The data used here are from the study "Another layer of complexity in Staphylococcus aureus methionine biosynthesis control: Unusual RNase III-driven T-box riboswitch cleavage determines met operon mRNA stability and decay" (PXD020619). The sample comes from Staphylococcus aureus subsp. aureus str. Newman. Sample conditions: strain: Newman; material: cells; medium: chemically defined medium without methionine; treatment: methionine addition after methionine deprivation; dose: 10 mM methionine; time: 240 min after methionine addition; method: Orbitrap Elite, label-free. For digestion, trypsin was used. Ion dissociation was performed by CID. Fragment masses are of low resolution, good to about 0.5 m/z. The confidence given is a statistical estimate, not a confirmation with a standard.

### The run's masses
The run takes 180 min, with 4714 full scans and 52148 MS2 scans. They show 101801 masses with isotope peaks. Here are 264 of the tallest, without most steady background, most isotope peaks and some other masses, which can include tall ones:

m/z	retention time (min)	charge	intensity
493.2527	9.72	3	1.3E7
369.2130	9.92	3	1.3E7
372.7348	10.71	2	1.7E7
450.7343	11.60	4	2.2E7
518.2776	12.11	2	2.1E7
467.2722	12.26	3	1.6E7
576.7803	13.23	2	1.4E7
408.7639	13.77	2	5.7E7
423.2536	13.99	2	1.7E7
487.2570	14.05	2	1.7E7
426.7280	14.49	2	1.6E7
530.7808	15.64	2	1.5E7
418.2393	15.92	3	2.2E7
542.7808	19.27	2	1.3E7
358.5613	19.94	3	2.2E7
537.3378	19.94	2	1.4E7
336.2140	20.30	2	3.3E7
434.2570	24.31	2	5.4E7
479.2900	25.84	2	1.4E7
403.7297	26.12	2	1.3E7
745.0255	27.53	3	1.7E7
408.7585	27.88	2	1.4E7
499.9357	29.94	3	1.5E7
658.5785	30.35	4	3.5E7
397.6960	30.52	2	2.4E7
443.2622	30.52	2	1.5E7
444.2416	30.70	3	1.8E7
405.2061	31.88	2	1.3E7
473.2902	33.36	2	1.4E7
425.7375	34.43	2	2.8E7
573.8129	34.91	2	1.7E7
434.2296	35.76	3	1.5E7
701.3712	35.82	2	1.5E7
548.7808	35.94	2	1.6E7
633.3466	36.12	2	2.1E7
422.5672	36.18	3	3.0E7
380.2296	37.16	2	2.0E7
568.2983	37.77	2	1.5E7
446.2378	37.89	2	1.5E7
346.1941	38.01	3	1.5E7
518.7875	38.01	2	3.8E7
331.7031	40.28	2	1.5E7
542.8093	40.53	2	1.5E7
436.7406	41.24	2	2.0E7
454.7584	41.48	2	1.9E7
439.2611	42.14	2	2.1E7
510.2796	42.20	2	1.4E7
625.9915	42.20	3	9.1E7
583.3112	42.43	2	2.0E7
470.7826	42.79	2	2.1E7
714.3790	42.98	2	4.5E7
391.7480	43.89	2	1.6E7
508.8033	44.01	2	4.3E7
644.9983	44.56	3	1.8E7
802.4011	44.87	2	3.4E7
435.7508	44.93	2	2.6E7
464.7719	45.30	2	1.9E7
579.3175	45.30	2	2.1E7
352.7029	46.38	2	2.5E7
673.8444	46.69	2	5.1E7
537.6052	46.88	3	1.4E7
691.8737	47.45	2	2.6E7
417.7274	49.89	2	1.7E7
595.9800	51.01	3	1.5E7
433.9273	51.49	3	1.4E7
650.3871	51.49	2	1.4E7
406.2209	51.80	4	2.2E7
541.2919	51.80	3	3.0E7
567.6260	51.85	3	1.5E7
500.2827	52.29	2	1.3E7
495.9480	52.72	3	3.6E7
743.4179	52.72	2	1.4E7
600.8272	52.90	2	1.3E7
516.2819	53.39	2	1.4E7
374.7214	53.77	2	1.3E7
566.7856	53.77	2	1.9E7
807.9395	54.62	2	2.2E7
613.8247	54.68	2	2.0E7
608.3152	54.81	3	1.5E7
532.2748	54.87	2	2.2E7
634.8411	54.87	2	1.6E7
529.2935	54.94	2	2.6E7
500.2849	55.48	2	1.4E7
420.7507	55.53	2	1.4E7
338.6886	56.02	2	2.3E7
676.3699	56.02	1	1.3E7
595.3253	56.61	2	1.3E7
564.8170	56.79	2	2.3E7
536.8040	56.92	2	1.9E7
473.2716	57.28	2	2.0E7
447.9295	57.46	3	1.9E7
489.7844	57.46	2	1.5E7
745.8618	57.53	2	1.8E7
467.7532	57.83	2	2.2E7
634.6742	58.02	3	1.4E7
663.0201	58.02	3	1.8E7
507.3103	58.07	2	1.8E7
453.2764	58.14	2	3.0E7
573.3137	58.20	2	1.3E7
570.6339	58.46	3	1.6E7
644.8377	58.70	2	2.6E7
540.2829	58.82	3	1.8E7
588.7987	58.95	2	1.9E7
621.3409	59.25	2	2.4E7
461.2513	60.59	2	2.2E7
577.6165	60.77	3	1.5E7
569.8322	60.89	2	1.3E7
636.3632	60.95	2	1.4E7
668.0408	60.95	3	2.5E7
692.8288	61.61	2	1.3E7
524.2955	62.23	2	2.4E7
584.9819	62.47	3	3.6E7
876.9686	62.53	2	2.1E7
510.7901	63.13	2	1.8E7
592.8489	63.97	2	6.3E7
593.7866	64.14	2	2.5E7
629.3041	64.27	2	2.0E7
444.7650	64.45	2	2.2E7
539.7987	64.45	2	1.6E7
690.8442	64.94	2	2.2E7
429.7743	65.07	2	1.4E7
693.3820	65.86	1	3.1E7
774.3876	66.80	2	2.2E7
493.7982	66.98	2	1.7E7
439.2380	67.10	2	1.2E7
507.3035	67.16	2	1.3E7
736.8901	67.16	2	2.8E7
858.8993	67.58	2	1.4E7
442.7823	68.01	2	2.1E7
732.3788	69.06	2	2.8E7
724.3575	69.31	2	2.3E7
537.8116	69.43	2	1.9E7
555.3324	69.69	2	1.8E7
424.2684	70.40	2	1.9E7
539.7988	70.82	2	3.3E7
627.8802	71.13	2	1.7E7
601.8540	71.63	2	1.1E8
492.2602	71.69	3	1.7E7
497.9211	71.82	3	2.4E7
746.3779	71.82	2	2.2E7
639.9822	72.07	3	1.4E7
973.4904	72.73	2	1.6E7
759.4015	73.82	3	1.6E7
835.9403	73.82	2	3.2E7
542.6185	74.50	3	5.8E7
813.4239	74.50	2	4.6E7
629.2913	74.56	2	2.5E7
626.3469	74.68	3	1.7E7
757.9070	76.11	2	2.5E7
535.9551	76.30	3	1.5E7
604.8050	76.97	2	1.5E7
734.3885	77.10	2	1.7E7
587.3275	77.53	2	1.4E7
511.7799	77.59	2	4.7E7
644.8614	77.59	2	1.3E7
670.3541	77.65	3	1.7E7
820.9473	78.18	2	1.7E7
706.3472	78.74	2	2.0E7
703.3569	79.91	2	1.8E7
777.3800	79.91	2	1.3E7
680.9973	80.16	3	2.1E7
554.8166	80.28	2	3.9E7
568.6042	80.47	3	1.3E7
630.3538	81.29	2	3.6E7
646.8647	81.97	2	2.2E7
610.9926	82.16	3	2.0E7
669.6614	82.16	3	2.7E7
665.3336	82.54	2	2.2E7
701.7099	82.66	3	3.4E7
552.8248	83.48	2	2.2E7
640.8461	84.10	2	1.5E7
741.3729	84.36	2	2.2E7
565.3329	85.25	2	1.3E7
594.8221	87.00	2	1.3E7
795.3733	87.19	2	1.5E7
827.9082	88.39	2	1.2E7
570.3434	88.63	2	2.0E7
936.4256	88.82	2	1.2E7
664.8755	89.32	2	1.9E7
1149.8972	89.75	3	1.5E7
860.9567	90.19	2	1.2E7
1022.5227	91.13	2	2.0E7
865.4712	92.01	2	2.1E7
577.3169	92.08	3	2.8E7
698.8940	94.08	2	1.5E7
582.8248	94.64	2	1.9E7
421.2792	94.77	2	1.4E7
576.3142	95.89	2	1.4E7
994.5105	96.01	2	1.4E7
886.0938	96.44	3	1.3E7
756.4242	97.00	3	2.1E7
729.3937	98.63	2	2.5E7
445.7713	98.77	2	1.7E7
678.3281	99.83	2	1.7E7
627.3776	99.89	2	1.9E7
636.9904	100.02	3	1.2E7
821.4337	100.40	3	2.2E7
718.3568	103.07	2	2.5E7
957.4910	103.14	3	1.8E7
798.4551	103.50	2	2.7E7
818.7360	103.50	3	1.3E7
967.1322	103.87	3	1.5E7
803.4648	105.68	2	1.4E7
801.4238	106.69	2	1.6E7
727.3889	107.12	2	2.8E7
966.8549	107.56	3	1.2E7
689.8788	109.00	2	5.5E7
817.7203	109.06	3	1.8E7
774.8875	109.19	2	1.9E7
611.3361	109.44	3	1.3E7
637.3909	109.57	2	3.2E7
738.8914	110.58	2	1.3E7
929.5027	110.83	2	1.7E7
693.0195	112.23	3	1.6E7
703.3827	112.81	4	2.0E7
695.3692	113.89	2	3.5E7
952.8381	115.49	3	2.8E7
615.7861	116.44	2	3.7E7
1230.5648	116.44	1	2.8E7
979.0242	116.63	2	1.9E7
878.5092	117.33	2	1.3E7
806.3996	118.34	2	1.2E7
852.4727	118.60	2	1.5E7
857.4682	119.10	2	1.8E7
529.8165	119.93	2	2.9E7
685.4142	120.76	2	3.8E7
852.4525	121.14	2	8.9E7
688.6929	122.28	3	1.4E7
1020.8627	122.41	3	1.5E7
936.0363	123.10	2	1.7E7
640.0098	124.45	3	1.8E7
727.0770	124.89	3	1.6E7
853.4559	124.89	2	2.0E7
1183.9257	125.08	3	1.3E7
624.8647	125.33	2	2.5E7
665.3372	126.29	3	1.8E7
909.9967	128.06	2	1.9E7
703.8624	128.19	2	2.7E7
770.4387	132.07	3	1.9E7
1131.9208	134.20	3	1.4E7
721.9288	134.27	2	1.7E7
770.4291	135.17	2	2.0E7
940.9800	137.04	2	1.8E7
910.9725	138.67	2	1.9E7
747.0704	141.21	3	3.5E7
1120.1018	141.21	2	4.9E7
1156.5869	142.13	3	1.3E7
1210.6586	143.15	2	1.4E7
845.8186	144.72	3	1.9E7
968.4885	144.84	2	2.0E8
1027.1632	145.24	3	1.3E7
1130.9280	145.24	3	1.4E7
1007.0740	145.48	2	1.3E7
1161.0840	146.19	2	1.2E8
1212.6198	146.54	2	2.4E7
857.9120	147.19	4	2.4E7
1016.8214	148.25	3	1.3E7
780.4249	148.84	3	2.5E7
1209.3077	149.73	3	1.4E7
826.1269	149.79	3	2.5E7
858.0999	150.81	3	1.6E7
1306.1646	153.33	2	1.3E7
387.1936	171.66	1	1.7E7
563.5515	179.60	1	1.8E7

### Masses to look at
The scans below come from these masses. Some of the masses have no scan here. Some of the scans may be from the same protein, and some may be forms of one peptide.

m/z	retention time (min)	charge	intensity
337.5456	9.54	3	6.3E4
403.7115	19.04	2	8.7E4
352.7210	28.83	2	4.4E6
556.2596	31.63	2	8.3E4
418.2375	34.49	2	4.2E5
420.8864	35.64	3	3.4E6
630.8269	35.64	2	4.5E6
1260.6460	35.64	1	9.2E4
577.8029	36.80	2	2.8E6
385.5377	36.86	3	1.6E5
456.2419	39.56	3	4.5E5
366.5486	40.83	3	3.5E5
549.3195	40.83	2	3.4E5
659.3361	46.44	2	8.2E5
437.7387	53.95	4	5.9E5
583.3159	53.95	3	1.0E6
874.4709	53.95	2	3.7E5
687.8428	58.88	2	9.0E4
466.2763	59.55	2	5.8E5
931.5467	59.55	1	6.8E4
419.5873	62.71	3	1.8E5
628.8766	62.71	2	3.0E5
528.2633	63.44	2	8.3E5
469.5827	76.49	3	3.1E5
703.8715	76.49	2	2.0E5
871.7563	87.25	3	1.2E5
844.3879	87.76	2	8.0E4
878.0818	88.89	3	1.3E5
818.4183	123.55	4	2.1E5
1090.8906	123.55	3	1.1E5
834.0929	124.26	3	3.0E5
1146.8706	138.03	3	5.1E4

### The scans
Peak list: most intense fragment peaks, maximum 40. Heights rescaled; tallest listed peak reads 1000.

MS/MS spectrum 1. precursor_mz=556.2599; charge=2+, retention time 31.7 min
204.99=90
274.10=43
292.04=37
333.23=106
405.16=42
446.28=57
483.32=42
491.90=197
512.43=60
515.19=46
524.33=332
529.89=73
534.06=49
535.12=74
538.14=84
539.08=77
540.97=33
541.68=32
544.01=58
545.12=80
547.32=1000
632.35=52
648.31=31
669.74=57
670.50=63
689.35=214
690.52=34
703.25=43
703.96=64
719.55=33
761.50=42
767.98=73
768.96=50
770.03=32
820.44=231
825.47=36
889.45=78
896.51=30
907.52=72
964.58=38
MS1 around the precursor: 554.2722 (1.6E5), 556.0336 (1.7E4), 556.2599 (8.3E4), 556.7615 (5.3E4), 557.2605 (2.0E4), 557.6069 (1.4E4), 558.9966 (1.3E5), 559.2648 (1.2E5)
What it could be:
* M[+15.9949]GSMGSVIGEK (confidence 99%)
Protein: Acetyl-coenzyme A carboxylase carboxyl transferase subunit beta (accD, A6QHN5)
Annotation:
204.99=90 = b2
274.10=43 = b3-H2O
292.04=37 = b3
333.23=106 = y3
405.16=42 = b4-H2O
446.28=57 = y4
483.32=42 = ?
491.90=197 = ?
512.43=60 = ?
515.19=46 = ?
524.33=332 = ?
529.89=73 = ?
534.06=49 = ?
535.12=74 = ?
538.14=84 = ?
539.08=77 = ?
540.97=33 = ?
541.68=32 = ?
544.01=58 = ?
545.12=80 = ?
547.32=1000 = precursor-H2O(2+)
632.35=52 = y6
648.31=31 = b7-H2O
669.74=57 = ?
670.50=63 = ?
689.35=214 = y7
690.52=34 = y7 13C
703.25=43 = ?
703.96=64 = ?
719.55=33 = ?
761.50=42 = ?
767.98=73 = ?
768.96=50 = ?
770.03=32 = ?
820.44=231 = y8
825.47=36 = ?
889.45=78 = y9-H2O
896.51=30 = ?
907.52=72 = y9
964.58=38 = y10

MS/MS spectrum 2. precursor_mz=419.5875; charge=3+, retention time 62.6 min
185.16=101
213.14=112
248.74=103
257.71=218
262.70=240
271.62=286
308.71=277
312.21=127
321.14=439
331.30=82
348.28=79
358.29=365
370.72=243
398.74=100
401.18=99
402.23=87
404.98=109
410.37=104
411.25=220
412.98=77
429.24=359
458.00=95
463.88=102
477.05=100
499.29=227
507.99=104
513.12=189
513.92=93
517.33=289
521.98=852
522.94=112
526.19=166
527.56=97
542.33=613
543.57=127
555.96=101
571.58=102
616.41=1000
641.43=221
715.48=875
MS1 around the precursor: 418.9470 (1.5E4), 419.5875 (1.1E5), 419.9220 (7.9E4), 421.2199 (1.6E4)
What it could be:
* RGQSLVVWAIK (confidence 99%)
Protein: Glutamate synthase, small subunit (gltD, A0A0H3K6D0)
Annotation:
185.16=101 = ?
213.14=112 = ?
248.74=103 = ?
257.71=218 = ?
262.70=240 = b5-H2O(2+)
271.62=286 = b5(2+)
308.71=277 = y5(2+)
312.21=127 = b6-H2O(2+)
321.14=439 = b6(2+)
331.30=82 = y3
348.28=79 = ?
358.29=365 = y6(2+)
370.72=243 = b7(2+)
398.74=100 = ?
401.18=99 = ?
402.23=87 = ?
404.98=109 = ?
410.37=104 = ?
411.25=220 = b4-H2O
412.98=77 = ?
429.24=359 = b4
458.00=95 = ?
463.88=102 = b8(2+)
477.05=100 = ?
499.29=227 = b9(2+) or y4-H2O
507.99=104 = ?
513.12=189 = ?
513.92=93 = ?
517.33=289 = y4
521.98=852 = ?
522.94=112 = ?
526.19=166 = ?
527.56=97 = ?
542.33=613 = b5
543.57=127 = ?
555.96=101 = b10(2+)
571.58=102 = ?
616.41=1000 = y5
641.43=221 = b6
715.48=875 = y6

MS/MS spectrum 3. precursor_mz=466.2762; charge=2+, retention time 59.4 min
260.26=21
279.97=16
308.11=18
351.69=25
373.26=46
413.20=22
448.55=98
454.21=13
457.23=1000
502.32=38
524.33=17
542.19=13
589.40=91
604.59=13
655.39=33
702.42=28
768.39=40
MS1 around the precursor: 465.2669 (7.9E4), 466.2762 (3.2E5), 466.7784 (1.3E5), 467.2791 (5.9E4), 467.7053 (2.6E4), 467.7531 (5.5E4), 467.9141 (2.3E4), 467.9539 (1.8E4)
What it could be:
* QTLSEILK (confidence 98%)
Protein: Acetyl-coenzyme A carboxylase carboxyl transferase subunit beta (accD, A6QHN5)
Annotation:
260.26=21 = y2
279.97=16 = ?
308.11=18 = ?
351.69=25 = y6(2+)
373.26=46 = y3
413.20=22 = b4-NH3
448.55=98 = ?
454.21=13 = ?
457.23=1000 = precursor-H2O(2+)
502.32=38 = y4
524.33=17 = ?
542.19=13 = ?
589.40=91 = y5
604.59=13 = ?
655.39=33 = b6-NH3
702.42=28 = y6
768.39=40 = b7-NH3

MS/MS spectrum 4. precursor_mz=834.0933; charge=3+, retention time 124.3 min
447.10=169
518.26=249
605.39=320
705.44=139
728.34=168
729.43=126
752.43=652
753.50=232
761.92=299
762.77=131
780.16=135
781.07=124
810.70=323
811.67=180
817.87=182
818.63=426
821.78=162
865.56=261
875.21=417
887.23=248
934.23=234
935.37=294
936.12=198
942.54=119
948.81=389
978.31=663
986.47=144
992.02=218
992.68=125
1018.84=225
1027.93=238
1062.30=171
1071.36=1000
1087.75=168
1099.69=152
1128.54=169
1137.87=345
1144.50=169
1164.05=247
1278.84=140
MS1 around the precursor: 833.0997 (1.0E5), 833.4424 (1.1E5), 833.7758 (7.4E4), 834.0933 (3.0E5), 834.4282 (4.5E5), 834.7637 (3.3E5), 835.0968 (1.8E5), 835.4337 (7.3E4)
What it could be:
* IIDYC[+57.0215]TENRLPFILFSASGGAR (confidence 99%)
Protein: Acetyl-coenzyme A carboxylase carboxyl transferase subunit beta (accD, A6QHN5)
Annotation:
447.10=169 = y5
518.26=249 = y6
605.39=320 = y7
705.44=139 = ?
728.34=168 = ?
729.43=126 = ?
752.43=652 = y8
753.50=232 = y8 13C
761.92=299 = b12(2+)
762.77=131 = ?
780.16=135 = ?
781.07=124 = ?
810.70=323 = ?
811.67=180 = ?
817.87=182 = ?
818.63=426 = b13(2+)
821.78=162 = ?
865.56=261 = y9
875.21=417 = b14(2+)
887.23=248 = ?
934.23=234 = ?
935.37=294 = ?
936.12=198 = ?
942.54=119 = ?
948.81=389 = b15(2+)
978.31=663 = y10
986.47=144 = ?
992.02=218 = b16(2+)
992.68=125 = ?
1018.84=225 = ?
1027.93=238 = b17(2+)
1062.30=171 = b18-H2O(2+)
1071.36=1000 = b18(2+)
1087.75=168 = ?
1099.69=152 = b19(2+)
1128.54=169 = b20(2+) or y20-H2O(2+)
1137.87=345 = y20(2+)
1144.50=169 = ?
1164.05=247 = b21(2+)
1278.84=140 = ?

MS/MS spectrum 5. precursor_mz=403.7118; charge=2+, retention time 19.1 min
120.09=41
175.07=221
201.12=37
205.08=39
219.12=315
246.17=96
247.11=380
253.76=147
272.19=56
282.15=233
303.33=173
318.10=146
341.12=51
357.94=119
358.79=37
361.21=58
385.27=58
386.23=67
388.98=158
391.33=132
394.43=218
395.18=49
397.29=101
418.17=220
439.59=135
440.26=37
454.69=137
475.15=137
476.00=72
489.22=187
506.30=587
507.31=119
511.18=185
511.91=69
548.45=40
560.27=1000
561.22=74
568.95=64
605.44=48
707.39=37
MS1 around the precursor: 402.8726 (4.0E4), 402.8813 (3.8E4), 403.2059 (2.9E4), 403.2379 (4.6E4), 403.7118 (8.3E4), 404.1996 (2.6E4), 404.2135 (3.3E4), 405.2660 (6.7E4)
What it could be:
* VFAAGDAR (confidence 99%)
Protein: Glutamate synthase, small subunit (gltD, A0A0H3K6D0)
Annotation:
120.09=41 = immonium F
175.07=221 = y1
201.12=37 = ?
205.08=39 = ?
219.12=315 = a2
246.17=96 = y2
247.11=380 = b2
253.76=147 = ?
272.19=56 = ?
282.15=233 = ?
303.33=173 = ?
318.10=146 = b3
341.12=51 = ?
357.94=119 = ?
358.79=37 = ?
361.21=58 = ?
385.27=58 = ?
386.23=67 = ?
388.98=158 = ?
391.33=132 = ?
394.43=218 = ?
395.18=49 = ?
397.29=101 = ?
418.17=220 = y4
439.59=135 = ?
440.26=37 = ?
454.69=137 = ?
475.15=137 = ?
476.00=72 = ?
489.22=187 = y5
506.30=587 = ?
507.31=119 = ?
511.18=185 = ?
511.91=69 = ?
548.45=40 = ?
560.27=1000 = y6
561.22=74 = b6
568.95=64 = ?
605.44=48 = ?
707.39=37 = y7

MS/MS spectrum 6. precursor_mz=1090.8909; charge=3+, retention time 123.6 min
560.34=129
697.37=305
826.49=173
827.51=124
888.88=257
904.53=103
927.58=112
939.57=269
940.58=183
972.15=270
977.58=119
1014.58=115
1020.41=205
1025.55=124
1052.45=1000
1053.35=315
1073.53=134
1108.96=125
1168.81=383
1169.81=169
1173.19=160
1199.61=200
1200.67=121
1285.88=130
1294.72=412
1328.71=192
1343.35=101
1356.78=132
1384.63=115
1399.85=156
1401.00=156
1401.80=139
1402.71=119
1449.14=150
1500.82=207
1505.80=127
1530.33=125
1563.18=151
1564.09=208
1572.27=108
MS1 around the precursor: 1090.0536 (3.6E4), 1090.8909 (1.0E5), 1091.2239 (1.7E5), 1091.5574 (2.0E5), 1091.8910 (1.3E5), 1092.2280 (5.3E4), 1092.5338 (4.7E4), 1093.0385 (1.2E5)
What it could be:
* VIEQTINEKLPDDFQTAEFLLEHGQLDK (confidence 99%)
Protein: Acetyl-coenzyme A carboxylase carboxyl transferase subunit beta (accD, A6QHN5)
Annotation:
560.34=129 = y5
697.37=305 = y6
826.49=173 = y7
827.51=124 = ?
888.88=257 = y15(2+)
904.53=103 = b23(3+)
927.58=112 = b8 or b16-H2O(2+)
939.57=269 = y8
940.58=183 = y8 13C
972.15=270 = b17(2+)
977.58=119 = y25(3+)
1014.58=115 = ?
1020.41=205 = y26(3+)
1025.55=124 = ?
1052.45=1000 = y18(2+) or y9
1053.35=315 = ?
1073.53=134 = ?
1108.96=125 = y19(2+)
1168.81=383 = b10
1169.81=169 = b10 13C
1173.19=160 = ?
1199.61=200 = y10
1200.67=121 = y10 13C
1285.88=130 = ?
1294.72=412 = ?
1328.71=192 = y11
1343.35=101 = ?
1356.78=132 = ?
1384.63=115 = b24(2+)
1399.85=156 = y12
1401.00=156 = y12 13C
1401.80=139 = ?
1402.71=119 = ?
1449.14=150 = b25(2+)
1500.82=207 = y13
1505.80=127 = ?
1530.33=125 = ?
1563.18=151 = b27(2+)
1564.09=208 = ?
1572.27=108 = ?

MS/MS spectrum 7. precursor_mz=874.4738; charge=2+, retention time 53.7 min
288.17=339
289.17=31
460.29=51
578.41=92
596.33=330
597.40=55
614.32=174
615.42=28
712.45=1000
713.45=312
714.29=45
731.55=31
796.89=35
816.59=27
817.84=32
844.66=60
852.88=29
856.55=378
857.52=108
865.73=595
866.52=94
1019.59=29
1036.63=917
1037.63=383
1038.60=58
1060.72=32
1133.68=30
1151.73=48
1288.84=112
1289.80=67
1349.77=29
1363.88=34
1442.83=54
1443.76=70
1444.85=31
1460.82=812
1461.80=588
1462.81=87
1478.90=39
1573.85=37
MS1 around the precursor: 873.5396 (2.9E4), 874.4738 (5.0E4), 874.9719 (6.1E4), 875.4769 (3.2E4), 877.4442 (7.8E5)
What it could be:
* IREVVDGYKVEGDLR (confidence 99%)
Protein: Small ribosomal subunit protein uS13 (rpsM, A6QJ68)
Annotation:
288.17=339 = y2
289.17=31 = ?
460.29=51 = y4
578.41=92 = ?
596.33=330 = ?
597.40=55 = b5
614.32=174 = ?
615.42=28 = ?
712.45=1000 = b6
713.45=312 = b6 13C
714.29=45 = ?
731.55=31 = ?
796.89=35 = ?
816.59=27 = y7
817.84=32 = y14(2+)
844.66=60 = ?
852.88=29 = ?
856.55=378 = ?
857.52=108 = ?
865.73=595 = precursor-H2O(2+)
866.52=94 = ?
1019.59=29 = y9-NH3
1036.63=917 = y9
1037.63=383 = y9 13C
1038.60=58 = ?
1060.72=32 = b9
1133.68=30 = y10-H2O
1151.73=48 = y10
1288.84=112 = b11
1289.80=67 = b11 13C
1349.77=29 = y12
1363.88=34 = ?
1442.83=54 = b13-H2O
1443.76=70 = b13-NH3
1444.85=31 = b13-NH3 13C
1460.82=812 = b13
1461.80=588 = b13 13C
1462.81=87 = ?
1478.90=39 = y13
1573.85=37 = b14

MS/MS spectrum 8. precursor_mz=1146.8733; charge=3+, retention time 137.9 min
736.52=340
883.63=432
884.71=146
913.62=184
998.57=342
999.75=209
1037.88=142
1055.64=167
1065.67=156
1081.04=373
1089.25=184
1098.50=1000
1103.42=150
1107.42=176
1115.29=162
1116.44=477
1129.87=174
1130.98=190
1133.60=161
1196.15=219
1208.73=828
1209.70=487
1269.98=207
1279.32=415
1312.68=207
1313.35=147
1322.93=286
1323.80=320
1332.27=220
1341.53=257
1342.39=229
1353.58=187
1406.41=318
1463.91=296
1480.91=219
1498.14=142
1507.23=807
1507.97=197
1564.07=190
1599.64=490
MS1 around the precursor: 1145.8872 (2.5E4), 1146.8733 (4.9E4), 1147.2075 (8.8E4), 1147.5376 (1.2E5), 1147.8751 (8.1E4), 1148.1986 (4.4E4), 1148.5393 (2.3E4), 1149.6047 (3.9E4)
What it could be:
* IEAISDEGSFTEFDKGMTSANPLDFPSYLEK (confidence 45%)
* IEAISDEGSFTEFDKGMTSANPLDFPSYIEK (confidence 45%)
Protein: Acetyl-coenzyme A carboxylase carboxyl transferase subunit beta (accD, A6QHN5)
Annotation, assuming the first:
736.52=340 = y6
883.63=432 = y7
884.71=146 = y7 13C
913.62=184 = ?
998.57=342 = y8
999.75=209 = y8 13C
1037.88=142 = ?
1055.64=167 = ?
1065.67=156 = ?
1081.04=373 = ?
1089.25=184 = ?
1098.50=1000 = ?
1103.42=150 = ?
1107.42=176 = ?
1115.29=162 = ?
1116.44=477 = b21(2+)
1129.87=174 = ?
1130.98=190 = ?
1133.60=161 = ?
1196.15=219 = ?
1208.73=828 = y10
1209.70=487 = y10 13C
1269.98=207 = ?
1279.32=415 = ?
1312.68=207 = y23(2+)
1313.35=147 = ?
1322.93=286 = y11
1323.80=320 = ?
1332.27=220 = y24-H2O(2+)
1341.53=257 = y24(2+)
1342.39=229 = ?
1353.58=187 = ?
1406.41=318 = ?
1463.91=296 = ?
1480.91=219 = y13
1498.14=142 = ?
1507.23=807 = ?
1507.97=197 = ?
1564.07=190 = ?
1599.64=490 = ?

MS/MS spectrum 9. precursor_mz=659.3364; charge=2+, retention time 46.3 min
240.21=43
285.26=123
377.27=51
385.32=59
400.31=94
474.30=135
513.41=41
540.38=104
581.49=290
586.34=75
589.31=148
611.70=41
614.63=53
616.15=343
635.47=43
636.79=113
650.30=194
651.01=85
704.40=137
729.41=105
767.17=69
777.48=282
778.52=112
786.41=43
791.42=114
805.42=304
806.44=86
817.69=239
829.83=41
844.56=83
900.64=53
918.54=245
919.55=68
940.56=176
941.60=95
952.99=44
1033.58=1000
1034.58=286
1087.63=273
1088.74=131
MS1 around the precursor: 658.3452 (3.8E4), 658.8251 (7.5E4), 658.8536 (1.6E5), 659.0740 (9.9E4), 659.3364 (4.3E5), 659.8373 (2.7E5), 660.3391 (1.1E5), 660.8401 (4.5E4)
What it could be:
* [+57.0215]-VKDLTDDELGR (confidence 80%)
* VK[+57.0215]DLTDDELGR (confidence 5%)
* another sequence or form (confidence 15%)
Protein: Small ribosomal subunit protein uS13 (rpsM, A6QJ68)
Annotation, assuming the first:
240.21=43 = ?
285.26=123 = b2
377.27=51 = ?
385.32=59 = ?
400.31=94 = b3
474.30=135 = y4
513.41=41 = b4
540.38=104 = ?
581.49=290 = y10(2+)
586.34=75 = a5
589.31=148 = y5
611.70=41 = ?
614.63=53 = ?
616.15=343 = ?
635.47=43 = ?
636.79=113 = ?
650.30=194 = precursor-H2O(2+)
651.01=85 = ?
704.40=137 = y6
729.41=105 = b6
767.17=69 = ?
777.48=282 = ?
778.52=112 = ?
786.41=43 = ?
791.42=114 = ?
805.42=304 = y7
806.44=86 = y7 13C
817.69=239 = ?
829.83=41 = ?
844.56=83 = b7
900.64=53 = y8-H2O
918.54=245 = y8
919.55=68 = y8 13C
940.56=176 = ?
941.60=95 = ?
952.99=44 = ?
1033.58=1000 = y9
1034.58=286 = y9 13C
1087.63=273 = ?
1088.74=131 = ?

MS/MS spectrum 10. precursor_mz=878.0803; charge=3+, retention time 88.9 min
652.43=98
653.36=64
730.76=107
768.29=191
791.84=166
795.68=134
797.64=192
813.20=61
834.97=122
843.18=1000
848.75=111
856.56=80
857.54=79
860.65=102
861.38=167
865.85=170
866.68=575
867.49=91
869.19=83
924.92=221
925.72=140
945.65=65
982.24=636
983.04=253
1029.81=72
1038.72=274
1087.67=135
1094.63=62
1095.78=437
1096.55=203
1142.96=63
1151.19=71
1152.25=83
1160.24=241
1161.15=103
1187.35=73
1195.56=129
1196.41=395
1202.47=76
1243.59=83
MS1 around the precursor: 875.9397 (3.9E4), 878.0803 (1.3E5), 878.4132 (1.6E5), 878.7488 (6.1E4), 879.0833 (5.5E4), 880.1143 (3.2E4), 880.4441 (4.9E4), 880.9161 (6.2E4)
What it could be:
* ELAENLNVC[+57.0215]FNC[+57.0215]DHHIALTAYK (confidence 90%)
Protein: Acetyl-coenzyme A carboxylase carboxyl transferase subunit beta (accD, A6QHN5)
Annotation:
652.43=98 = b6-H2O
653.36=64 = ?
730.76=107 = ?
768.29=191 = ?
791.84=166 = ?
795.68=134 = y13(2+)
797.64=192 = y20(3+)
813.20=61 = ?
834.97=122 = ?
843.18=1000 = ?
848.75=111 = ?
856.56=80 = ?
857.54=79 = ?
860.65=102 = ?
861.38=167 = ?
865.85=170 = ?
866.68=575 = ?
867.49=91 = ?
869.19=83 = ?
924.92=221 = y15(2+)
925.72=140 = ?
945.65=65 = ?
982.24=636 = y16(2+)
983.04=253 = ?
1029.81=72 = ?
1038.72=274 = y17(2+)
1087.67=135 = ?
1094.63=62 = ?
1095.78=437 = y18(2+)
1096.55=203 = ?
1142.96=63 = ?
1151.19=71 = y19-H2O(2+)
1152.25=83 = ?
1160.24=241 = y19(2+)
1161.15=103 = ?
1187.35=73 = ?
1195.56=129 = y20(2+)
1196.41=395 = ?
1202.47=76 = ?
1243.59=83 = ?

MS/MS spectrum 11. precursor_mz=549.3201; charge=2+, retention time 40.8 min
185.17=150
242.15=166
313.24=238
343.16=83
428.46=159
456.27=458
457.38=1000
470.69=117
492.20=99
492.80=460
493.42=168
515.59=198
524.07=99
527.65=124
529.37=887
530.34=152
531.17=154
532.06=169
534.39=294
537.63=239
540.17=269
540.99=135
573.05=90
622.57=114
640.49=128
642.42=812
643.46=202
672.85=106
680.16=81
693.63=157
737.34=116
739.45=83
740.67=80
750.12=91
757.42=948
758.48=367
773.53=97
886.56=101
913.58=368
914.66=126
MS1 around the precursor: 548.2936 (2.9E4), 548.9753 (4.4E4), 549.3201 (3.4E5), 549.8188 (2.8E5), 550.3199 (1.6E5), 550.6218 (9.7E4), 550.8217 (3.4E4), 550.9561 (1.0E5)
What it could be:
* IAGVDIPREK (confidence 99%)
Protein: Small ribosomal subunit protein uS13 (rpsM, A6QJ68)
Annotation:
185.17=150 = b2
242.15=166 = b3
313.24=238 = a4
343.16=83 = ?
428.46=159 = ?
456.27=458 = b5
457.38=1000 = y8(2+)
470.69=117 = ?
492.20=99 = ?
492.80=460 = y9(2+)
493.42=168 = ?
515.59=198 = ?
524.07=99 = ?
527.65=124 = ?
529.37=887 = y4
530.34=152 = y4 13C
531.17=154 = ?
532.06=169 = ?
534.39=294 = ?
537.63=239 = ?
540.17=269 = ?
540.99=135 = ?
573.05=90 = ?
622.57=114 = ?
640.49=128 = ?
642.42=812 = y5
643.46=202 = y5 13C
672.85=106 = ?
680.16=81 = ?
693.63=157 = ?
737.34=116 = ?
739.45=83 = y6-H2O
740.67=80 = ?
750.12=91 = ?
757.42=948 = y6
758.48=367 = y6 13C
773.53=97 = ?
886.56=101 = ?
913.58=368 = y8
914.66=126 = y8 13C

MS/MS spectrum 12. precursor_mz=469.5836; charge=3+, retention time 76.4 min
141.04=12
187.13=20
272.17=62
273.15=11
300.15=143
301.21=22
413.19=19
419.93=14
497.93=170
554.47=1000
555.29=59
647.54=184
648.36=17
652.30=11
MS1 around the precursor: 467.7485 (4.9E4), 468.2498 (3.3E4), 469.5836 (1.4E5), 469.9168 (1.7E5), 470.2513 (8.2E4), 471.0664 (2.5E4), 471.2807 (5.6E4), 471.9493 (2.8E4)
What it could be:
* IWLGVWEHNPR (confidence 99%)
Protein: Acetyltransferase, GNAT family protein (NWMN_2271, A0A0H3KES1)
Annotation:
141.04=12 = ?
187.13=20 = ?
272.17=62 = ?
273.15=11 = ?
300.15=143 = b2
301.21=22 = ?
413.19=19 = ?
419.93=14 = ?
497.93=170 = y8(2+)
554.47=1000 = y9(2+)
555.29=59 = ?
647.54=184 = y10(2+)
648.36=17 = ?
652.30=11 = y5

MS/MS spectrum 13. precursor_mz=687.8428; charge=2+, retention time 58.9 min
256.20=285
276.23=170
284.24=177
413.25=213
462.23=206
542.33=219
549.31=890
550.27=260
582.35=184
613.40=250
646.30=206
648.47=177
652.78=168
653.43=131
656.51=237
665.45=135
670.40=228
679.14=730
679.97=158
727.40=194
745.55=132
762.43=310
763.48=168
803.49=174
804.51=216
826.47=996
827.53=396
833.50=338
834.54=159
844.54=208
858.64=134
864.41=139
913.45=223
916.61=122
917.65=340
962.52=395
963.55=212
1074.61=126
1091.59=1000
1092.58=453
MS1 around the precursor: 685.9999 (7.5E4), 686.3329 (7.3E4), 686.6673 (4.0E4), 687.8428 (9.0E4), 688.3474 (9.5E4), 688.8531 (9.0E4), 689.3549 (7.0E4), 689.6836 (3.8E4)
What it could be:
* [+57.0215]-ILEEANVSADTR (confidence 40%)
* another sequence or form (confidence 60%)
Protein: Small ribosomal subunit protein uS13 (rpsM, A6QJ68), if the peptide is right
Annotation:
256.20=285 = a2
276.23=170 = y2
284.24=177 = b2
413.25=213 = b3
462.23=206 = y4
542.33=219 = b4
549.31=890 = y5
550.27=260 = y5 13C
582.35=184 = ?
613.40=250 = b5
646.30=206 = ?
648.47=177 = y6
652.78=168 = ?
653.43=131 = ?
656.51=237 = ?
665.45=135 = ?
670.40=228 = ?
679.14=730 = precursor-H2O(2+)
679.97=158 = ?
727.40=194 = b6
745.55=132 = ?
762.43=310 = y7
763.48=168 = y7 13C
803.49=174 = ?
804.51=216 = ?
826.47=996 = b7
827.53=396 = b7 13C
833.50=338 = y8
834.54=159 = y8 13C
844.54=208 = ?
858.64=134 = ?
864.41=139 = ?
913.45=223 = b8
916.61=122 = ?
917.65=340 = ?
962.52=395 = y9
963.55=212 = y9 13C
1074.61=126 = ?
1091.59=1000 = y10
1092.58=453 = y10 13C

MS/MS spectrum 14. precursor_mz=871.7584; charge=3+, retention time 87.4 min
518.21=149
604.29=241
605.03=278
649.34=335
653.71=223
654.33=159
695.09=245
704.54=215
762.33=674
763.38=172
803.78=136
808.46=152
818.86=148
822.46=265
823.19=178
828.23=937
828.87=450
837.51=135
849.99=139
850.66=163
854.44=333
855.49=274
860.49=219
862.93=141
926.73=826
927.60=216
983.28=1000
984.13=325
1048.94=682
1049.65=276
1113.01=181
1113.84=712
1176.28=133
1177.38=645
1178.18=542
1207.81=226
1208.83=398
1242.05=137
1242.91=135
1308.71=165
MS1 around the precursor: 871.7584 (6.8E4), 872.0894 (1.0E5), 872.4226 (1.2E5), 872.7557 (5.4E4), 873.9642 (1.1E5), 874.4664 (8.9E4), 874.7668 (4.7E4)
What it could be:
* VVGEHHFQTGDVTDTDLIMEKEL (confidence 90%)
Protein: Acetyltransferase, GNAT family protein (NWMN_2271, A0A0H3KES1)
Annotation:
518.21=149 = y4
604.29=241 = b11(2+)
605.03=278 = ?
649.34=335 = y5
653.71=223 = b12(2+)
654.33=159 = ?
695.09=245 = ?
704.54=215 = b13(2+)
762.33=674 = y6
763.38=172 = y6 13C
803.78=136 = ?
808.46=152 = ?
818.86=148 = ?
822.46=265 = ?
823.19=178 = ?
828.23=937 = b22(3+)
828.87=450 = ?
837.51=135 = ?
849.99=139 = ?
850.66=163 = ?
854.44=333 = ?
855.49=274 = ?
860.49=219 = ?
862.93=141 = ?
926.73=826 = b17(2+)
927.60=216 = ?
983.28=1000 = b18(2+)
984.13=325 = ?
1048.94=682 = b19(2+)
1049.65=276 = ?
1113.01=181 = b20(2+)
1113.84=712 = ?
1176.28=133 = ?
1177.38=645 = b21(2+)
1178.18=542 = ?
1207.81=226 = ?
1208.83=398 = ?
1242.05=137 = b22(2+)
1242.91=135 = ?
1308.71=165 = ?

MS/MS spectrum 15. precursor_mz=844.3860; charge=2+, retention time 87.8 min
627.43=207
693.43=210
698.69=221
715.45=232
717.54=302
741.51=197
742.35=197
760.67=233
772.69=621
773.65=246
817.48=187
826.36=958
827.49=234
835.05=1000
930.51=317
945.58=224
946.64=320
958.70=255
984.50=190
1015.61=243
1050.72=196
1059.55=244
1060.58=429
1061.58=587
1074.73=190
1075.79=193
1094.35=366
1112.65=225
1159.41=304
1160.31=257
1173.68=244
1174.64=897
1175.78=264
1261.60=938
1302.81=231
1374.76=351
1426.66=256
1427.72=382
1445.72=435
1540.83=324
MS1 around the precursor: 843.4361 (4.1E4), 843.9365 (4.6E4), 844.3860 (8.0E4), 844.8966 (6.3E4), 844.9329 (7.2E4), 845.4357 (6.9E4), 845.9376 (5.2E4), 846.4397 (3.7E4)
What it could be:
* IEAISDEGSFTEFDK (confidence 99%)
Protein: Acetyl-coenzyme A carboxylase carboxyl transferase subunit beta (accD, A6QHN5)
Annotation:
627.43=207 = ?
693.43=210 = ?
698.69=221 = ?
715.45=232 = ?
717.54=302 = ?
741.51=197 = ?
742.35=197 = ?
760.67=233 = ?
772.69=621 = ?
773.65=246 = ?
817.48=187 = ?
826.36=958 = ?
827.49=234 = ?
835.05=1000 = ?
930.51=317 = y8
945.58=224 = ?
946.64=320 = ?
958.70=255 = ?
984.50=190 = ?
1015.61=243 = ?
1050.72=196 = ?
1059.55=244 = y9
1060.58=429 = ?
1061.58=587 = ?
1074.73=190 = ?
1075.79=193 = ?
1094.35=366 = ?
1112.65=225 = ?
1159.41=304 = ?
1160.31=257 = ?
1173.68=244 = ?
1174.64=897 = y10
1175.78=264 = y10 13C
1261.60=938 = y11
1302.81=231 = ?
1374.76=351 = y12
1426.66=256 = b13
1427.72=382 = ?
1445.72=435 = y13
1540.83=324 = ?

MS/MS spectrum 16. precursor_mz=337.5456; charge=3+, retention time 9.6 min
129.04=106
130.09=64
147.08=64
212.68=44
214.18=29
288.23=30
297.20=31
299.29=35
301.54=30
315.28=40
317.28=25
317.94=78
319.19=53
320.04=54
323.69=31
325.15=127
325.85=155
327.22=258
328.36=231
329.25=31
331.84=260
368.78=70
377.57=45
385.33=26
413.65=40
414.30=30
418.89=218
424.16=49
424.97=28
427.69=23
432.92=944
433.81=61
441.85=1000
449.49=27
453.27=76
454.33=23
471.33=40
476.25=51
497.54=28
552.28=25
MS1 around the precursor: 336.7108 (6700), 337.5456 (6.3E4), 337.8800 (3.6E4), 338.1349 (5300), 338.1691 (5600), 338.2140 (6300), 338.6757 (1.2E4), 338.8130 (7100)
What it could be:
* RGLPVRGQK (confidence 99%)
Protein: Small ribosomal subunit protein uS13 (rpsM, A6QJ68)
Annotation:
129.04=106 = a1 or y1-H2O
130.09=64 = ?
147.08=64 = y1
212.68=44 = ?
214.18=29 = b2
288.23=30 = ?
297.20=31 = ?
299.29=35 = ?
301.54=30 = ?
315.28=40 = ?
317.28=25 = ?
317.94=78 = ?
319.19=53 = ?
320.04=54 = ?
323.69=31 = ?
325.15=127 = ?
325.85=155 = ?
327.22=258 = b3
328.36=231 = ?
329.25=31 = ?
331.84=260 = ?
368.78=70 = ?
377.57=45 = ?
385.33=26 = ?
413.65=40 = ?
414.30=30 = ?
418.89=218 = ?
424.16=49 = b4
424.97=28 = ?
427.69=23 = ?
432.92=944 = b8(2+)
433.81=61 = ?
441.85=1000 = ?
449.49=27 = ?
453.27=76 = ?
454.33=23 = ?
471.33=40 = ?
476.25=51 = ?
497.54=28 = ?
552.28=25 = ?

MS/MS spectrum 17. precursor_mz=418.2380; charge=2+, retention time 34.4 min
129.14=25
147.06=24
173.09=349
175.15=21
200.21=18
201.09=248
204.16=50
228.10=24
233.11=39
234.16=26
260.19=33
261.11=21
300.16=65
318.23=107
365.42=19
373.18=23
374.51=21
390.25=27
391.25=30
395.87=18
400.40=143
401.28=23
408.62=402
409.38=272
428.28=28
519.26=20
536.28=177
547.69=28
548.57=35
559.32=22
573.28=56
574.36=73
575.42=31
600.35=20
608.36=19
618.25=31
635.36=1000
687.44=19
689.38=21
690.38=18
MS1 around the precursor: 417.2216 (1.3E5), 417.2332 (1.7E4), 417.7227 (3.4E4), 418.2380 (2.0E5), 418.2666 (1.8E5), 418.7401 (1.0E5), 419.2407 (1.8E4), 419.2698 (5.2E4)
What it could be:
* SIVQFNK (confidence 99%)
Protein: Glutamate synthase, small subunit (gltD, A0A0H3K6D0)
Annotation:
129.14=25 = y1-H2O
147.06=24 = y1
173.09=349 = a2
175.15=21 = ?
200.21=18 = ?
201.09=248 = b2
204.16=50 = ?
228.10=24 = ?
233.11=39 = ?
234.16=26 = ?
260.19=33 = ?
261.11=21 = y2
300.16=65 = b3
318.23=107 = y5(2+)
365.42=19 = ?
373.18=23 = ?
374.51=21 = ?
390.25=27 = y3-H2O
391.25=30 = y3-NH3
395.87=18 = ?
400.40=143 = ?
401.28=23 = ?
408.62=402 = ?
409.38=272 = ?
428.28=28 = b4
519.26=20 = y4-NH3
536.28=177 = y4
547.69=28 = ?
548.57=35 = ?
559.32=22 = ?
573.28=56 = ?
574.36=73 = ?
575.42=31 = ?
600.35=20 = ?
608.36=19 = ?
618.25=31 = y5-NH3
635.36=1000 = y5
687.44=19 = ?
689.38=21 = b6
690.38=18 = ?

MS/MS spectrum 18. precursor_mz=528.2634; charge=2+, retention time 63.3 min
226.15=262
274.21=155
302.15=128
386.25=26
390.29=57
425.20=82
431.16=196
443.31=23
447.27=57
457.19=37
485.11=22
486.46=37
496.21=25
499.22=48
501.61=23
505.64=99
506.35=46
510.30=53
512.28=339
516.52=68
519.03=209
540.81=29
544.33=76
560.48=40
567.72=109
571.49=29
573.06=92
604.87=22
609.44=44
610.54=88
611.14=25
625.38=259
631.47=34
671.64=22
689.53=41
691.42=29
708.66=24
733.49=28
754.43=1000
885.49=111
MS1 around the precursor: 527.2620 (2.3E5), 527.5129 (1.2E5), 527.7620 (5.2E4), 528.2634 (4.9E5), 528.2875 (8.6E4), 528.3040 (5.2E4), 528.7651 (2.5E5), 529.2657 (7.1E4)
What it could be:
* [+57.0215]-LMEISSYR (confidence 85%)
* another sequence or form (confidence 15%)
Protein: Small ribosomal subunit protein uS13 (rpsM, A6QJ68)
Annotation:
226.15=262 = ?
274.21=155 = a2
302.15=128 = b2
386.25=26 = ?
390.29=57 = ?
425.20=82 = y3
431.16=196 = b3
443.31=23 = y7(2+)
447.27=57 = ?
457.19=37 = ?
485.11=22 = ?
486.46=37 = ?
496.21=25 = ?
499.22=48 = ?
501.61=23 = ?
505.64=99 = ?
506.35=46 = ?
510.30=53 = ?
512.28=339 = y4
516.52=68 = ?
519.03=209 = ?
540.81=29 = ?
544.33=76 = b4
560.48=40 = ?
567.72=109 = ?
571.49=29 = ?
573.06=92 = ?
604.87=22 = ?
609.44=44 = ?
610.54=88 = ?
611.14=25 = ?
625.38=259 = y5
631.47=34 = b5
671.64=22 = ?
689.53=41 = ?
691.42=29 = ?
708.66=24 = ?
733.49=28 = ?
754.43=1000 = y6
885.49=111 = y7

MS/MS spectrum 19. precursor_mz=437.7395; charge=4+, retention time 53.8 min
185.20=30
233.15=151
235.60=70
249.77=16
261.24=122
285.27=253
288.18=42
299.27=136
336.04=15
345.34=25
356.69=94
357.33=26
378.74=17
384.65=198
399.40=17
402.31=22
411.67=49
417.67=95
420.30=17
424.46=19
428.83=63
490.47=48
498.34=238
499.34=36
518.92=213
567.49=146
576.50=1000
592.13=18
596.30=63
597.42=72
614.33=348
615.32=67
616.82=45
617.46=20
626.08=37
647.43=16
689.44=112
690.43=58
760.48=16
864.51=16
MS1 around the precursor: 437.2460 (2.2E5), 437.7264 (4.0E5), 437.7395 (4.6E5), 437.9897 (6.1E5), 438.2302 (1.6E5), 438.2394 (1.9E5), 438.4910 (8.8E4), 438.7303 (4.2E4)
What it could be:
* IREVVDGYKVEGDLR (confidence 90%)
Protein: Small ribosomal subunit protein uS13 (rpsM, A6QJ68)
Annotation:
185.20=30 = ?
233.15=151 = ?
235.60=70 = ?
249.77=16 = ?
261.24=122 = ?
285.27=253 = ?
288.18=42 = y2
299.27=136 = b5(2+)
336.04=15 = ?
345.34=25 = ?
356.69=94 = b6(2+)
357.33=26 = ?
378.74=17 = ?
384.65=198 = y10(3+)
399.40=17 = ?
402.31=22 = ?
411.67=49 = ?
417.67=95 = y11(3+)
420.30=17 = ?
424.46=19 = ?
428.83=63 = ?
490.47=48 = y8(2+)
498.34=238 = b4
499.34=36 = b4 13C
518.92=213 = y9(2+)
567.49=146 = y10-H2O(2+)
576.50=1000 = y10(2+)
592.13=18 = ?
596.30=63 = ?
597.42=72 = b5
614.33=348 = ?
615.32=67 = ?
616.82=45 = y11-H2O(2+)
617.46=20 = ?
626.08=37 = y11(2+)
647.43=16 = ?
689.44=112 = ?
690.43=58 = ?
760.48=16 = ?
864.51=16 = ?

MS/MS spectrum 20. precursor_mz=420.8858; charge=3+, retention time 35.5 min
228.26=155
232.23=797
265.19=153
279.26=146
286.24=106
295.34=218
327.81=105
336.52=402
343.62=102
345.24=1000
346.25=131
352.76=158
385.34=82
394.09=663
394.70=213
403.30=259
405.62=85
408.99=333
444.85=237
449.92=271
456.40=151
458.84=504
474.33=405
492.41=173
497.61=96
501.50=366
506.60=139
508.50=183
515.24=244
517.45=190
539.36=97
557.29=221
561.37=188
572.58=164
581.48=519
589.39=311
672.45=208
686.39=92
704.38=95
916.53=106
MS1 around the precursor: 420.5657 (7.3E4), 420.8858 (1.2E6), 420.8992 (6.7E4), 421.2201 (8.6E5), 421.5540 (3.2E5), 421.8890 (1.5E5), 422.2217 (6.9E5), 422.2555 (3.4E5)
What it could be:
* VKDLTDDELGR (confidence 99%)
Protein: Small ribosomal subunit protein uS13 (rpsM, A6QJ68)
Annotation:
228.26=155 = b2
232.23=797 = y2
265.19=153 = ?
279.26=146 = b5(2+)
286.24=106 = y5-H2O(2+)
295.34=218 = y5(2+)
327.81=105 = b6-H2O(2+)
336.52=402 = b6(2+)
343.62=102 = ?
345.24=1000 = y3
346.25=131 = ?
352.76=158 = y6(2+)
385.34=82 = b7-H2O(2+)
394.09=663 = b7(2+)
394.70=213 = ?
403.30=259 = y7(2+)
405.62=85 = ?
408.99=333 = ?
444.85=237 = ?
449.92=271 = b8-H2O(2+)
456.40=151 = b4
458.84=504 = b8(2+)
474.33=405 = y4
492.41=173 = ?
497.61=96 = ?
501.50=366 = ?
506.60=139 = ?
508.50=183 = y9-H2O(2+)
515.24=244 = b9(2+)
517.45=190 = y9(2+)
539.36=97 = b5-H2O
557.29=221 = b5
561.37=188 = ?
572.58=164 = ?
581.48=519 = y10(2+)
589.39=311 = y5
672.45=208 = b6
686.39=92 = y6-H2O
704.38=95 = y6
916.53=106 = b8

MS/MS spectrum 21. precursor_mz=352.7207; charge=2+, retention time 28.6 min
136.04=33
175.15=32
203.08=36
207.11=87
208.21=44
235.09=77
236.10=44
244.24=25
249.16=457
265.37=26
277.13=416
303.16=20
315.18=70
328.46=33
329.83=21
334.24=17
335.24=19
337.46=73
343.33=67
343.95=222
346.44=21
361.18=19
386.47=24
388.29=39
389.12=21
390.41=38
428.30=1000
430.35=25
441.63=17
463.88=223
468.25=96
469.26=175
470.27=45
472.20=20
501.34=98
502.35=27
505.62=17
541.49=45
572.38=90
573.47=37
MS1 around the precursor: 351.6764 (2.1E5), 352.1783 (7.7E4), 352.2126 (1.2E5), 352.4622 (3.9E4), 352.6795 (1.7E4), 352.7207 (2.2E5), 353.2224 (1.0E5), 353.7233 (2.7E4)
What it could be: unidentified

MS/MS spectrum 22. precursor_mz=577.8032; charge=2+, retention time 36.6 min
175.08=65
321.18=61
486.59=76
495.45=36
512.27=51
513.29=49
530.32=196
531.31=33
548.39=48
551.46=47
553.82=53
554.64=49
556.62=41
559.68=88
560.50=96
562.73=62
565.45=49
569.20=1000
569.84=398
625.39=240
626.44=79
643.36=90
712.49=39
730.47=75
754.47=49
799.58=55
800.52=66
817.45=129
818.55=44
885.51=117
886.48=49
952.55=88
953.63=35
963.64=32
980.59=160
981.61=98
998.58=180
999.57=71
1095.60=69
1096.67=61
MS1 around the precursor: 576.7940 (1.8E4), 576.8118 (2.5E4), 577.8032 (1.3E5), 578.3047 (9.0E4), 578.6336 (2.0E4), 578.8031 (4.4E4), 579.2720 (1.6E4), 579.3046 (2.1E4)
Against scan 18, the neutral mass is about 99.08 Da heavier. Recurring here: that scan's y5, y6 and y7. Shifted by that mass: scan 18's b3 to 530.32 (b4 here), b4 to 643.36 (b5 here), b5 to 730.47 (b6 here).
What it could be:
* RLMEISSYR (confidence 99%)
Protein: Small ribosomal subunit protein uS13 (rpsM, A6QJ68)
Annotation:
175.08=65 = y1
321.18=61 = y2-NH3
486.59=76 = ?
495.45=36 = ?
512.27=51 = ?
513.29=49 = ?
530.32=196 = b4
531.31=33 = b4 13C
548.39=48 = ?
551.46=47 = ?
553.82=53 = ?
554.64=49 = ?
556.62=41 = ?
559.68=88 = ?
560.50=96 = ?
562.73=62 = ?
565.45=49 = ?
569.20=1000 = precursor-H2O(2+)
569.84=398 = ?
625.39=240 = y5
626.44=79 = ?
643.36=90 = b5
712.49=39 = b6-H2O
730.47=75 = b6
754.47=49 = y6
799.58=55 = b7-H2O
800.52=66 = b7-NH3
817.45=129 = b7
818.55=44 = b7 13C
885.51=117 = y7
886.48=49 = y7 13C
952.55=88 = a8
953.63=35 = ?
963.64=32 = b8-NH3
980.59=160 = b8
981.61=98 = b8 13C
998.58=180 = y8
999.57=71 = y8 13C
1095.60=69 = ?
1096.67=61 = ?

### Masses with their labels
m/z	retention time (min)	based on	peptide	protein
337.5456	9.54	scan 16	RGLPVRGQK	rpsM
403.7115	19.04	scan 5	VFAAGDAR	gltD
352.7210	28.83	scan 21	unknown	-
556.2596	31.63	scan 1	M[+15.9949]GSMGSVIGEK	accD
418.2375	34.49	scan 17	SIVQFNK	gltD
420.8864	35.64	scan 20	VKDLTDDELGR	rpsM
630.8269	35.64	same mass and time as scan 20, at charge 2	VKDLTDDELGR	rpsM
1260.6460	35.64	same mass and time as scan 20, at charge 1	VKDLTDDELGR	rpsM
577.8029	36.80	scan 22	RLMEISSYR	rpsM
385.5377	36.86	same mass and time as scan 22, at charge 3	RLMEISSYR	rpsM
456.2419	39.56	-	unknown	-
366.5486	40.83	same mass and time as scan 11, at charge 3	IAGVDIPREK	rpsM
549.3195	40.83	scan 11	IAGVDIPREK	rpsM
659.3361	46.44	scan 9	[+57.0215]-VKDLTDDELGR (site uncertain)	rpsM
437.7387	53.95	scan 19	IREVVDGYKVEGDLR	rpsM
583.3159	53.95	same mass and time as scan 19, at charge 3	IREVVDGYKVEGDLR	rpsM
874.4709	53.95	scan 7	IREVVDGYKVEGDLR	rpsM
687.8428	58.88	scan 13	[+57.0215]-ILEEANVSADTR (only a guess)	rpsM, if the peptide is right
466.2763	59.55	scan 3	QTLSEILK	accD
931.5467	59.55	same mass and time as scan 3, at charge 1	QTLSEILK	accD
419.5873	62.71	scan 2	RGQSLVVWAIK	gltD
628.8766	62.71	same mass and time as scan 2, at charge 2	RGQSLVVWAIK	gltD
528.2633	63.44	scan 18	[+57.0215]-LMEISSYR	rpsM
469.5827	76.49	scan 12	IWLGVWEHNPR	Acetyltransferase, GNAT family protein (A0A0H3KES1)
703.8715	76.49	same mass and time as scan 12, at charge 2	IWLGVWEHNPR	Acetyltransferase, GNAT family protein (A0A0H3KES1)
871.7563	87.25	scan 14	VVGEHHFQTGDVTDTDLIMEKEL	Acetyltransferase, GNAT family protein (A0A0H3KES1)
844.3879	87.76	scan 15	IEAISDEGSFTEFDK	accD
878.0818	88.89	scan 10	ELAENLNVC[+57.0215]FNC[+57.0215]DHHIALTAYK	accD
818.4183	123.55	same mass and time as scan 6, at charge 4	VIEQTINEKLPDDFQTAEFLLEHGQLDK	accD
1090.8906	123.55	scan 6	VIEQTINEKLPDDFQTAEFLLEHGQLDK	accD
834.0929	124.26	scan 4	IIDYC[+57.0215]TENRLPFILFSASGGAR	accD
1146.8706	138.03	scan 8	IEAISDEGSFTEFDKGMTSANPLDFPSYLEK (I or L uncertain)	accD

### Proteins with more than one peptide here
- Scans 1, 3, 4, 6, 8, 10 and 15: 7 peptides of Acetyl-coenzyme A carboxylase carboxyl transferase subunit beta (accD, A6QHN5). These scans cover residues 44-65, 67-97, 134-144, 148-169, 235-262 and 271-278 of its 285 residues.
- Scans 2, 5 and 17: 3 peptides of Glutamate synthase, small subunit (gltD, A0A0H3K6D0). These scans cover residues 316-322 and 450-468 of its 487 residues.
- Scans 7, 9, 11, 16, 18, 19, 20 and 22: 6 peptides of Small ribosomal subunit protein uS13 (rpsM, A6QJ68). These scans cover residues 4-13, 45-70, 79-87 and 93-101 of its 121 residues. Scan 13 may belong here too.
- Scans 12 and 14: 2 peptides of Acetyltransferase, GNAT family protein (NWMN_2271, A0A0H3KES1). These scans cover residues 127-137 and 149-171 of its 171 residues.